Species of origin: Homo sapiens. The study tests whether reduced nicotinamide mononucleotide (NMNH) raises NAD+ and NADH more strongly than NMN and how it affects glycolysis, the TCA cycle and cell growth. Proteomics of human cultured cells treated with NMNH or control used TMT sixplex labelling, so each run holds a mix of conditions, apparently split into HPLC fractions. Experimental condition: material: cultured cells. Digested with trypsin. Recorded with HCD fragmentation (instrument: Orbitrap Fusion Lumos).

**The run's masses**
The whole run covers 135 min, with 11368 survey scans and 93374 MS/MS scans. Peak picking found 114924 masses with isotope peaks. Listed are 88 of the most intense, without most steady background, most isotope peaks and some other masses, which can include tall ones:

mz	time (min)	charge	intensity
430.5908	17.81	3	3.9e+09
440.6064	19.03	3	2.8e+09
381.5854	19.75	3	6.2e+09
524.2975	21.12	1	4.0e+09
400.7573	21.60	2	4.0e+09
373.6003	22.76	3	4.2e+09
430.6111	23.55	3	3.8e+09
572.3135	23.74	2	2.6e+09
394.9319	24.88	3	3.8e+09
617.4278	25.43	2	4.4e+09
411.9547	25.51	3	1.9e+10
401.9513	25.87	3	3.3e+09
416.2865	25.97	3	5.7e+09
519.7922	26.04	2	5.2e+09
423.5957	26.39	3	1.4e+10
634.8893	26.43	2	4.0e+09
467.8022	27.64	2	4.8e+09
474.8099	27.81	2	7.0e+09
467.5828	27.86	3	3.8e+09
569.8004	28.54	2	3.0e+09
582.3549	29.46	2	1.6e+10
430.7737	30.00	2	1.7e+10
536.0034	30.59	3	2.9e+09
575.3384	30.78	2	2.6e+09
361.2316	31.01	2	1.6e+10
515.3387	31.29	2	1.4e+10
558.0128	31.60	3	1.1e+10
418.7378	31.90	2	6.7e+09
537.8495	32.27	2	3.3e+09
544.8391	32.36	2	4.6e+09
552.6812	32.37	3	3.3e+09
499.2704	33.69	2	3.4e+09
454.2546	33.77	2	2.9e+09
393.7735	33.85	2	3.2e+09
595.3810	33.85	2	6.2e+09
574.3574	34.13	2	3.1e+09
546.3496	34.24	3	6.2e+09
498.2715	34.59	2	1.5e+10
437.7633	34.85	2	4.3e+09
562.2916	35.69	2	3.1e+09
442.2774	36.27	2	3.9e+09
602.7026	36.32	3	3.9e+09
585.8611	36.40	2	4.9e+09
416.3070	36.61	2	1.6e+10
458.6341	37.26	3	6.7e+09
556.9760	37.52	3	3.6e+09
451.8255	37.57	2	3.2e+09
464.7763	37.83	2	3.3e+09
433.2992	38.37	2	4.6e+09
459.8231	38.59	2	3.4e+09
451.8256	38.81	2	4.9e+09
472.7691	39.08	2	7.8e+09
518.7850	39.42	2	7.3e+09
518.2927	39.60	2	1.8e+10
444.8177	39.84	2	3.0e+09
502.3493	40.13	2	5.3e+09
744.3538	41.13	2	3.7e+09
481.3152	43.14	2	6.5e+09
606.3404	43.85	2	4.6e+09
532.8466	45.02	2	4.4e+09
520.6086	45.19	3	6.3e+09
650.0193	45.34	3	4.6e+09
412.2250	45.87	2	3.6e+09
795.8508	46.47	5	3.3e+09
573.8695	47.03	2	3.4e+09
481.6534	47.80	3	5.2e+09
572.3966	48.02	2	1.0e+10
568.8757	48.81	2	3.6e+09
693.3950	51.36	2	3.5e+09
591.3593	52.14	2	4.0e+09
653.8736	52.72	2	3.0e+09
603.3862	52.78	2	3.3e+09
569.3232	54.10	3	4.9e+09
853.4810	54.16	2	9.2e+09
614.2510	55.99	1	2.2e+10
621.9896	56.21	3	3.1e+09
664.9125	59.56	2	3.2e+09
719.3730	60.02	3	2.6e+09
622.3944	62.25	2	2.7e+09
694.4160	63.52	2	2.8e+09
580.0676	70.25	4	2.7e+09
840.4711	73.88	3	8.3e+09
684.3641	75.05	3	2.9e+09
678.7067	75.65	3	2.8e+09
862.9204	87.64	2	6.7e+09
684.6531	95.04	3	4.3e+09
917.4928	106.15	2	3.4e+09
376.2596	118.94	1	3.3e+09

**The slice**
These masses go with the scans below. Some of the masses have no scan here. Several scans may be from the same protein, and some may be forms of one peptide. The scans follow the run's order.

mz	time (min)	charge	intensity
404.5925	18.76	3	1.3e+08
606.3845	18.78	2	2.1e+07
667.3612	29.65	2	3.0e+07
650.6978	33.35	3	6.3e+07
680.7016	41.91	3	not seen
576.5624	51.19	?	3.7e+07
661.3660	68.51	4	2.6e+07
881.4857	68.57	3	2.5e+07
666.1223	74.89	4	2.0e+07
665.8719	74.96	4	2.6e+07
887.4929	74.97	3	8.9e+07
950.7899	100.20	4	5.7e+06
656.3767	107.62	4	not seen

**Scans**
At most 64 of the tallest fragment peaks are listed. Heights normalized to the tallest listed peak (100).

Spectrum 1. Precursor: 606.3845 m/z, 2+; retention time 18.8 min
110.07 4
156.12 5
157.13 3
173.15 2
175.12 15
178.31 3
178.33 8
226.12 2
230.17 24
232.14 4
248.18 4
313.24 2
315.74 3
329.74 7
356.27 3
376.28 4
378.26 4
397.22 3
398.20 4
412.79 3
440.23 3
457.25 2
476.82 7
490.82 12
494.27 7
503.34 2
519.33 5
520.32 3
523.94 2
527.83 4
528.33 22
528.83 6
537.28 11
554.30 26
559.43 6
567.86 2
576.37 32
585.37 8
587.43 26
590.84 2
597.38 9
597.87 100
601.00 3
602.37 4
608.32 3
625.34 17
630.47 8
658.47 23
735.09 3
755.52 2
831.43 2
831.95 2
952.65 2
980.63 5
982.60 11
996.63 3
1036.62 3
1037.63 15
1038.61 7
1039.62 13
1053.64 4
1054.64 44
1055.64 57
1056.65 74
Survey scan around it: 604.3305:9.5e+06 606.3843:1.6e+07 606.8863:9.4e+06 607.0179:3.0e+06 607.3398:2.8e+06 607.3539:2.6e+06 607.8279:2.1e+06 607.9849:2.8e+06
Labelled peaks: y1 175.12; int(PQ) 226.12; whole tag 230.17; y2 232.14; y4-NH3 440.23; y4 457.25; b5 2+ 490.82; b6 2+ 519.33; y5-NH3 537.28; y5 554.30; a1 559.43; b1 587.43; precursor-H2O 2+ 597.38; precursor-NH3 2+ 597.87; y6-NH3 608.32; y6 625.34; a2 630.47; b2 658.47; b3 755.52; b5 980.63
Proposed peptide: [+229.1629]-K[+229.1629]APPQGR
Probability: 99%
Not ruled out: none close
From: Vesicle-fusing ATPase (NSF, P46459)

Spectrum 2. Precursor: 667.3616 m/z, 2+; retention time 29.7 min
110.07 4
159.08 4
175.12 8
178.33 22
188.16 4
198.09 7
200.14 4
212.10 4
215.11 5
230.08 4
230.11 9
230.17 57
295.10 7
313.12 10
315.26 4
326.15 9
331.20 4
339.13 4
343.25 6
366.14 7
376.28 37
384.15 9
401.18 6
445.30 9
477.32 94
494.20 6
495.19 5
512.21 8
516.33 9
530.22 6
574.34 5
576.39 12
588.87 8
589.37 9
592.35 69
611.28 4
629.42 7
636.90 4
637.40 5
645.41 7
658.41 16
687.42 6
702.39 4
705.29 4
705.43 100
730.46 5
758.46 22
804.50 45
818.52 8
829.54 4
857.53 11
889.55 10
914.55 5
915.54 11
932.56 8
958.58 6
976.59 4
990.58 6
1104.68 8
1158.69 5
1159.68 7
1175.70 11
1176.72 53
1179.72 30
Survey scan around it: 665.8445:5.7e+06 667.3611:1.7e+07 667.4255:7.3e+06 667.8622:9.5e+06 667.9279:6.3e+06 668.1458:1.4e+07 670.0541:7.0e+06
Labelled peaks: a2 159.08; int(TQ-H2O) 212.10; int(DGG) 230.08; int(TQ) 230.11; whole tag 230.17; y1 376.28; b5-H2O 384.15; y2 477.32; b6-H2O 512.21; b6 530.22; y3-H2O 574.34; y3 592.35; b7-H2O 611.28; y4-H2O 687.42; y4 705.43; y5 804.50; y6-H2O 914.55; y6-NH3 915.54; y6 932.56
Proposed peptide: ADGGTQVIDTK[+229.1629]
Probability: 99%
Not ruled out: none close
From: Dihydrolipoyl dehydrogenase, mitochondrial (DLD, P09622)

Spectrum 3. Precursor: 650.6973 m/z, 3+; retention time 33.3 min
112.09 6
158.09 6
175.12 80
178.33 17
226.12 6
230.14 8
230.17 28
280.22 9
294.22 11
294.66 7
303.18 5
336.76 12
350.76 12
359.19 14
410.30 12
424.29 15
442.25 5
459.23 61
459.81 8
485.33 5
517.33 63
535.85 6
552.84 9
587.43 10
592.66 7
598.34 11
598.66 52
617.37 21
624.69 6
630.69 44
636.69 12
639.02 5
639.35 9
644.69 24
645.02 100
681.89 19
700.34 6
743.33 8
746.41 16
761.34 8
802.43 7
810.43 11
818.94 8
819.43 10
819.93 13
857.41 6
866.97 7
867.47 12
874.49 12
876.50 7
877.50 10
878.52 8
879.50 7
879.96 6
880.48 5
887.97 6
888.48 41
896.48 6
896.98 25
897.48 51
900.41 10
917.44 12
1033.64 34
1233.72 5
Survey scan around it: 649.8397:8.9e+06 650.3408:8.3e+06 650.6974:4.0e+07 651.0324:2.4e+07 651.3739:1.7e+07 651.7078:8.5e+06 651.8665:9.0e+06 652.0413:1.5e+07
Labelled peaks: imm. R-NH3 112.09; y1-NH3 158.09; y1 175.12; y3 2+ 230.14; whole tag 230.17; b1 2+ 294.22; y4 2+ 294.66; b2 2+ 350.76; y5 2+ 359.19; b3 2+ 424.29; y3-NH3 442.25; y7 2+ 459.23; b4 2+ 459.81; b5 2+ 517.33; b6 2+ 552.84; b1 587.43; b7 2+ 617.37; precursor-H2O 3+ 644.69; precursor-NH3 3+ 645.02; b8 2+ 681.89; y5-NH3 700.34; b9 2+ 746.41; b10 2+ 810.43; b11 2+ 888.48; y7-NH3 900.41; y7 917.44; b5 1033.64; b7 1233.72
Proposed peptide: [+229.1629]-K[+229.1629]LFADAEEEQRR
Probability: 99%
Not ruled out: none close
From: Vesicle-fusing ATPase (NSF, P46459)

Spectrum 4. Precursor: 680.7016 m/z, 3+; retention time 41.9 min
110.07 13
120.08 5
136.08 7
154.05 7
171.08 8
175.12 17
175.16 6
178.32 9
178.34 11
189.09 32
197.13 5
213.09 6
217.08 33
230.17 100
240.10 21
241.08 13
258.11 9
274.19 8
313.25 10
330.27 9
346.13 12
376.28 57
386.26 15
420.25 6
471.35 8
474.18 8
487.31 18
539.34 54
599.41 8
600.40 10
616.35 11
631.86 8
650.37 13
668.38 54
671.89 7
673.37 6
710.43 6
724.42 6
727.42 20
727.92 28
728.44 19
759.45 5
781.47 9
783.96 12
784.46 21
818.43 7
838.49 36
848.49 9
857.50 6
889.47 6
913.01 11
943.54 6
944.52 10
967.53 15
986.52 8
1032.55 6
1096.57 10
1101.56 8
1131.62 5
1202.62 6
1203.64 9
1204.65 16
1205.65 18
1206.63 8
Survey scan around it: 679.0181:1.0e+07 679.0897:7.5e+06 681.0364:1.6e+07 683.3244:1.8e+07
Labelled peaks: imm. Y 136.08; a2 189.09; b2 217.08; whole tag 230.17; int(EQ-H2O) 240.10; int(EQ) 258.11; b3 346.13; y1 376.28; int(LK[+229.1629]) 471.35; b4 474.18; int(K[+229.1629]E) 487.31; y2 539.34; int(QLK[+229.1629]) 599.41; int(K[+229.1629]EE) 616.35; y3-H2O 650.37; y3 668.38; int(K[+229.1629]EEG) 673.37; y8 2+ 727.42; y8 2+ iso1 727.92; y4 781.47; y9 2+ 783.96; y9 2+ iso1 784.46; y5 838.49; b6 944.52; y6 967.53; y7 1096.57; b8 1202.62
Proposed peptide: SEEQLK[+229.1629]EEGIEYK[+229.1629]
Probability: 99%
Not ruled out: none close
From: Dihydrolipoyl dehydrogenase, mitochondrial (DLD, P09622)

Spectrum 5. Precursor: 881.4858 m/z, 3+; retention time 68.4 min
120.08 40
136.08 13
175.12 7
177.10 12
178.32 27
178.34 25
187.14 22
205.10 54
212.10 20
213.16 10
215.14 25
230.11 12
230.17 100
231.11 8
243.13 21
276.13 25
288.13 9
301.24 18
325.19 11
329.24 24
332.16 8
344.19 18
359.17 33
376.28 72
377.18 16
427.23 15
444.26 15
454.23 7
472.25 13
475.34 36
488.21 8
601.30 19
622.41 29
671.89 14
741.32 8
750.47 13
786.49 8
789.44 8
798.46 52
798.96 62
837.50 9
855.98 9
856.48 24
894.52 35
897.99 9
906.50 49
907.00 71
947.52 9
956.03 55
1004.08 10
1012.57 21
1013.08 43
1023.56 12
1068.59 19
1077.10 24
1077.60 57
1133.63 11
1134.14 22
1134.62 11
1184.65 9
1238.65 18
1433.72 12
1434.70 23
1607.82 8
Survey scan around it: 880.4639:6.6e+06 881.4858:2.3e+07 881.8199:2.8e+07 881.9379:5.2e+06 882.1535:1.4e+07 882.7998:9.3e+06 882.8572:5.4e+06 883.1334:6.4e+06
Labelled peaks: imm. F 120.08; a2 177.10; int(TL-CO) 187.14; b2 205.10; int(GAT-H2O) 212.10; int(IV) 213.16; int(TL) 215.14; int(GAT) 230.11; whole tag 230.17; int(LE) 243.13; b3 276.13; b4-H2O 359.17; y1 376.28; b4 377.18; b5-H2O 472.25; y2 475.34; b6-H2O 601.30; y3 622.41; y4 750.47; y10 2+ 798.46; y10 2+ iso1 798.96; y5 837.50; y11 2+ 855.98; y6 894.52; y12-NH3 2+ 897.99; y12 2+ 906.50; y12 2+ iso1 907.00; y13-NH3 2+ 947.52; y13 2+ 956.03; y14 2+ 1012.57; y14 2+ iso1 1013.08; y7 1023.56; y15-NH3 2+ 1068.59; y15 2+ 1077.10; y15 2+ iso1 1077.60; y9 1238.65
Proposed peptide: FGATLEIVTDK[+229.1629]SQEGSQFVK[+229.1629]
Probability: 99%
Not ruled out: none close
From: Eukaryotic peptide chain release factor subunit 1 (ETF1, P62495)

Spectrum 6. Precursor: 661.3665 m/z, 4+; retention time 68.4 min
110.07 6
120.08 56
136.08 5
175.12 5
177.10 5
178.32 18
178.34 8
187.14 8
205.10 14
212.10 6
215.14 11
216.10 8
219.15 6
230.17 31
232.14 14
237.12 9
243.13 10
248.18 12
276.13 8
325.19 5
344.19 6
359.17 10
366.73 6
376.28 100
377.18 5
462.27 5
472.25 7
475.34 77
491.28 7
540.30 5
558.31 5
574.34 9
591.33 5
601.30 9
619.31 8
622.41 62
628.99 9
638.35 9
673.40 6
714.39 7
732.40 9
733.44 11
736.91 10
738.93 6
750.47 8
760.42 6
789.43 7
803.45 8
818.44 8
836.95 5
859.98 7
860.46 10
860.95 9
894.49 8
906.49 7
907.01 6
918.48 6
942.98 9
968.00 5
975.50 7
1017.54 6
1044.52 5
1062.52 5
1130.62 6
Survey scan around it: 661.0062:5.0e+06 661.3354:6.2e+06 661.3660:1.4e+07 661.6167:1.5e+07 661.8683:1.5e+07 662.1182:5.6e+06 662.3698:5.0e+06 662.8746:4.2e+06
The same neutral mass as scan 5, at another charge and at about the same time. The peaks in common include scan 5's b2, b3, b4, y1, y2, y3, y4 and y12 2+.
Labelled peaks: imm. F 120.08; a2 177.10; int(TL-CO) 187.14; b2 205.10; int(TL) 215.14; int(SQ) 216.10; whole tag 230.17; int(LE) 243.13; b3 276.13; b4-H2O 359.17; y1 376.28; b4 377.18; b5-H2O 472.25; y2 475.34; int(TDK[+229.1629]) 574.34; b6-H2O 601.30; b6 619.31; y3 622.41; int(VTDK[+229.1629]) 673.40; b7-H2O 714.39; b7 732.40; y4-NH3 733.44; y4 750.47; y12 2+ 906.49
Proposed peptide: FGATLEIVTDK[+229.1629]SQEGSQFVK[+229.1629]
Probability: 99%
Not ruled out: none close
From: Eukaryotic peptide chain release factor subunit 1 (ETF1, P62495)

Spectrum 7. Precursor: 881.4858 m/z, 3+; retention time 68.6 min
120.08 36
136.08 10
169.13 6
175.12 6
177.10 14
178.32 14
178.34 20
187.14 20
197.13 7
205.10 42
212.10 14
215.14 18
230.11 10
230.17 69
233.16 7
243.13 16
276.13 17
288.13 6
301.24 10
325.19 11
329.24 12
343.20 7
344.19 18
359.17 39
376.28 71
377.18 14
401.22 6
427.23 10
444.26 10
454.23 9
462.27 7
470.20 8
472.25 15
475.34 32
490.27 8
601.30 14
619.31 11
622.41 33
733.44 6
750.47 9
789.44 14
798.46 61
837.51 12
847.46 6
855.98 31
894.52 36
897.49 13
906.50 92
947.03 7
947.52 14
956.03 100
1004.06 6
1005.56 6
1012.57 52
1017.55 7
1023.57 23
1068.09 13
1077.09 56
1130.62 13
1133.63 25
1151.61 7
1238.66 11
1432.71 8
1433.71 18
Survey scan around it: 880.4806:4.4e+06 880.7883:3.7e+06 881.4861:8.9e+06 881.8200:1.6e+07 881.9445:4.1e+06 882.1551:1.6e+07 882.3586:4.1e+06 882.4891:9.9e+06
Same precursor as scan 5 and at about the same time. Recurring here: that scan's y7, y9, y10 2+, y11 2+, y12 2+, y13 2+, y14 2+ and y15 2+.
Labelled peaks: imm. F 120.08; a2 177.10; int(TL-CO) 187.14; int(TL-H2O) 197.13; b2 205.10; int(GAT-H2O) 212.10; int(TL) 215.14; int(GAT) 230.11; whole tag 230.17; int(LE) 243.13; b3 276.13; int(GATL) 343.20; b4-H2O 359.17; y1 376.28; b4 377.18; a5 462.27; y2 475.34; b5 490.27; b6-H2O 601.30; b6 619.31; y3 622.41; y4-NH3 733.44; y4 750.47; y10 2+ 798.46; y5 837.51; y11-NH3 2+ 847.46; y11 2+ 855.98; y6 894.52; y12-H2O 2+ 897.49; y12 2+ 906.50; y13-H2O 2+ 947.03; y13-NH3 2+ 947.52; y13 2+ 956.03; y14-NH3 2+ 1004.06; y7-H2O 1005.56; y14 2+ 1012.57; y7 1023.57; y15-H2O 2+ 1068.09; y15 2+ 1077.09; y16 2+ 1133.63; y9 1238.66
Proposed peptide: FGATLEIVTDK[+229.1629]SQEGSQFVK[+229.1629]
Probability: 99%
Not ruled out: none close
From: Eukaryotic peptide chain release factor subunit 1 (ETF1, P62495)

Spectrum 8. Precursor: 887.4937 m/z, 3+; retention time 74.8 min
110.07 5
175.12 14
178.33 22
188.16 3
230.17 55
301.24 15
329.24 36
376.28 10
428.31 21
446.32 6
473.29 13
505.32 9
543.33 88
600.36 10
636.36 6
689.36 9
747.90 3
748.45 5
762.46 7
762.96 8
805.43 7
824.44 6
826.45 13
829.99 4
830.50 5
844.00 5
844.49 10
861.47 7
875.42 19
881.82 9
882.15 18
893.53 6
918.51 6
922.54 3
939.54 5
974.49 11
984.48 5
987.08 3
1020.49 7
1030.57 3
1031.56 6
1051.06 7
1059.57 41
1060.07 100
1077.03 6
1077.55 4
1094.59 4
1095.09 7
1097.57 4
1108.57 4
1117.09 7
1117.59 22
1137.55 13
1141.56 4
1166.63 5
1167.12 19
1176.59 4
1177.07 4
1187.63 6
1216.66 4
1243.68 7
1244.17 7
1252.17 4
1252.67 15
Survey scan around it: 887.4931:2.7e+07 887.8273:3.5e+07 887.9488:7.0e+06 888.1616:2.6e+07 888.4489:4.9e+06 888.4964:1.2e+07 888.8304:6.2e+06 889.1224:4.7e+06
Labelled peaks: y1 175.12; whole tag 230.17; a1 301.24; b1 329.24; b2 428.31; y4 473.29; b3 543.33; b4 600.36; y6 689.36; y11 2+ 747.90; int(LNK[+229.1629]Y) 748.45; b10 2+ 762.46; b10 2+ iso1 762.96; b6 826.45; b11 2+ 844.00; b11 2+ iso1 844.49; y13 2+ 861.47; y8 875.42; precursor-NH3 3+ 881.82; precursor-NH3 3+ iso1 882.15; b12 2+ 893.53; b7 939.54; y9 974.49; y17-NH3 2+ 1051.06; y17 2+ 1059.57; y17 2+ iso1 1060.07; b16 2+ 1094.59; b16 2+ iso1 1095.09; y18-NH3 2+ 1108.57; y18 2+ 1117.09; y10 1137.55; y19 2+ 1166.63; b19 2+ 1243.68
Proposed peptide: [+229.1629]-VVN[+0.9840]GPEILNK[+229.1629]YVGESEANIR
Probability: 99%
Not ruled out: none close
From: Vesicle-fusing ATPase (NSF, P46459)

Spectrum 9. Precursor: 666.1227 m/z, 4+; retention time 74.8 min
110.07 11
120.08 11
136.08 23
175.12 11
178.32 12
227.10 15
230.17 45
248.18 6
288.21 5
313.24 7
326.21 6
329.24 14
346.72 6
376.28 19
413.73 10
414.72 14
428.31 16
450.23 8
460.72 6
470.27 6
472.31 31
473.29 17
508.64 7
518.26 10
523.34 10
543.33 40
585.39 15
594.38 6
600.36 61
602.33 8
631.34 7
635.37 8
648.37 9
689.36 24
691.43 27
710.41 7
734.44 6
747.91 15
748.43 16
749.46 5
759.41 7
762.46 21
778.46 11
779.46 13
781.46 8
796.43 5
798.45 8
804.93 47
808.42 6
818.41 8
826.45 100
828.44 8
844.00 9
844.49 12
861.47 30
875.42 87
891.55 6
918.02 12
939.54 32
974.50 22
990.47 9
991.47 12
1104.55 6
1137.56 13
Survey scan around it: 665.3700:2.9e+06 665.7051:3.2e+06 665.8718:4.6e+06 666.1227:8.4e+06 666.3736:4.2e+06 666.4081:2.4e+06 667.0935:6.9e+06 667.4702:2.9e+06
Labelled peaks: imm. Y 136.08; y1 175.12; int(PE) 227.10; whole tag 230.17; y2 288.21; b1 329.24; b2 428.31; int(NK[+229.1629]) 472.31; y4 473.29; b3 543.33; int(LNK[+229.1629]) 585.39; b4 600.36; int(NK[+229.1629]Y) 635.37; y6 689.36; int(NK[+229.1629]YV) 734.44; y11 2+ 747.91; b10 2+ 762.46; a6 798.45; y12 2+ 804.93; y7 818.41; b6 826.45; b11 2+ 844.00; b11 2+ iso1 844.49; y13 2+ 861.47; y8 875.42; y14 2+ 918.02; b7 939.54; y9 974.50; y10 1137.56
Proposed peptide: [+229.1629]-VVN[+0.9840]GPEILNK[+229.1629]YVGESEANIR picked at isotope +1
Probability: 90%
Not ruled out: none close
From: Vesicle-fusing ATPase (NSF, P46459)

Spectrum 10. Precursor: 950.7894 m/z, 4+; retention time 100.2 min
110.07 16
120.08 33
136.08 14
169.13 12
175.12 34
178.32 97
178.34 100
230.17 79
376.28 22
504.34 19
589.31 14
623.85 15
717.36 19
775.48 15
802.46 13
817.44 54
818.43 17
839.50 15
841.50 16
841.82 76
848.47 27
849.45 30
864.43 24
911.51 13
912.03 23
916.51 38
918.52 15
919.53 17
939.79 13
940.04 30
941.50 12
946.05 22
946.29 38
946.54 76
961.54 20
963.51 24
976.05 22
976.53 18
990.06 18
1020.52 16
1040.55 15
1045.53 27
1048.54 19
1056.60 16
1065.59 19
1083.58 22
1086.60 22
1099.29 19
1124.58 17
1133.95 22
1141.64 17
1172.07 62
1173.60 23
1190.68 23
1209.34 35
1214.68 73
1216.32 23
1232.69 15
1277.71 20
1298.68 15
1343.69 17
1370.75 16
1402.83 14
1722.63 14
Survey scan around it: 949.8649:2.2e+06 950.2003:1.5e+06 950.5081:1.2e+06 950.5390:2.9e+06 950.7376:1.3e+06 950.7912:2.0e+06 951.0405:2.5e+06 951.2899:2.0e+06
Labelled peaks: imm. F 120.08; y1 175.12; whole tag 230.17; y13 2+ 775.48; y14 2+ 839.50; y20 3+ 841.82; b6 848.47; b13-NH3 2+ 916.51; precursor-H2O 4+ 946.05; precursor-NH3 4+ 946.29; y10 946.54; b7 961.54; y17 2+ 976.05; y19 2+ 1083.58; y29 3+ 1141.64
Proposed peptide: [+229.1629]-FGATLEIVTDK[+229.1629]SQEGSQFVK[+229.1629]GFGGIGGILR picked at isotope +1
Probability: 60%
Not ruled out: none close
From: Eukaryotic peptide chain release factor subunit 1 (ETF1, P62495), if the peptide is right

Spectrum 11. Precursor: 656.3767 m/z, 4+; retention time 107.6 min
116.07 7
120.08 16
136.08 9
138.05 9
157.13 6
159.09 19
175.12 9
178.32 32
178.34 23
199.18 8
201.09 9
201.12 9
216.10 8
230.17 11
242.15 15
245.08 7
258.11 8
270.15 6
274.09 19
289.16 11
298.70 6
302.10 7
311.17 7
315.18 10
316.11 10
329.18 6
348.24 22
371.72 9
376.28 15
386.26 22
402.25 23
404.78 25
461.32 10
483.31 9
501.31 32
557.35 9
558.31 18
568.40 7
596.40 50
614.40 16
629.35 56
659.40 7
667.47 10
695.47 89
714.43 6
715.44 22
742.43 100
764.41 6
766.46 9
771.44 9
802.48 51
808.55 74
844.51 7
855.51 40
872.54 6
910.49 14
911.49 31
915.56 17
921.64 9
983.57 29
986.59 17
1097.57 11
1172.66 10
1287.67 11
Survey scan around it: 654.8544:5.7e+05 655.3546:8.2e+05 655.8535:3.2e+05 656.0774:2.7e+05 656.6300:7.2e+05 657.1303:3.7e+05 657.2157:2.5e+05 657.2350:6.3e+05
Labelled peaks: imm. W 159.09; y1 175.12; whole tag 230.17; y15-H2O 2+ 911.49
Proposed peptide: [+229.1629]-RLGIGGAQELSLRPLEARDWR
Probability: 50%
Not ruled out: [+229.1629]-SQLSPLEAPALLWGLLMAVGAVR picked at isotope +1 (confidence 10%)

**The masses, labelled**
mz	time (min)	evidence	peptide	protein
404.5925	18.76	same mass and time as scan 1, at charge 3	[+229.1629]-K[+229.1629]APPQGR	NSF
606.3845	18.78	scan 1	[+229.1629]-K[+229.1629]APPQGR	NSF
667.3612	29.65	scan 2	ADGGTQVIDTK[+229.1629]	DLD
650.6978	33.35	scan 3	[+229.1629]-K[+229.1629]LFADAEEEQRR	NSF
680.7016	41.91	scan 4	SEEQLK[+229.1629]EEGIEYK[+229.1629]	DLD
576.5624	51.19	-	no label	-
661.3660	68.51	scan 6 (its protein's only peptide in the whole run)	FGATLEIVTDK[+229.1629]SQEGSQFVK[+229.1629]	ETF1 (rests on one peptide)
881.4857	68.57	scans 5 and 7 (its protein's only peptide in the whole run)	FGATLEIVTDK[+229.1629]SQEGSQFVK[+229.1629]	ETF1 (rests on one peptide)
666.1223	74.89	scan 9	[+229.1629]-VVN[+0.9840]GPEILNK[+229.1629]YVGESEANIR picked at isotope +1	NSF
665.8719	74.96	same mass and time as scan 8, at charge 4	[+229.1629]-VVN[+0.9840]GPEILNK[+229.1629]YVGESEANIR	NSF
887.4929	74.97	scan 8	[+229.1629]-VVN[+0.9840]GPEILNK[+229.1629]YVGESEANIR	NSF
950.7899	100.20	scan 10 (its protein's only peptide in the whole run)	[+229.1629]-FGATLEIVTDK[+229.1629]SQEGSQFVK[+229.1629]GFGGIGGILR picked at isotope +1 (uncertain)	ETF1, if the peptide is right (rests on one peptide)
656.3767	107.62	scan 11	[+229.1629]-RLGIGGAQELSLRPLEARDWR (only a guess)	-

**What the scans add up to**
- Scans 1, 3, 8 and 9: 3 peptides of Vesicle-fusing ATPase (NSF, P46459). These scans cover residues 284-315 and 632-638 of its 744 residues.
- Scans 2 and 4: 2 peptides of Dihydrolipoyl dehydrogenase, mitochondrial (DLD, P09622). These scans cover residues 167-177 and 405-417 of its 509 residues.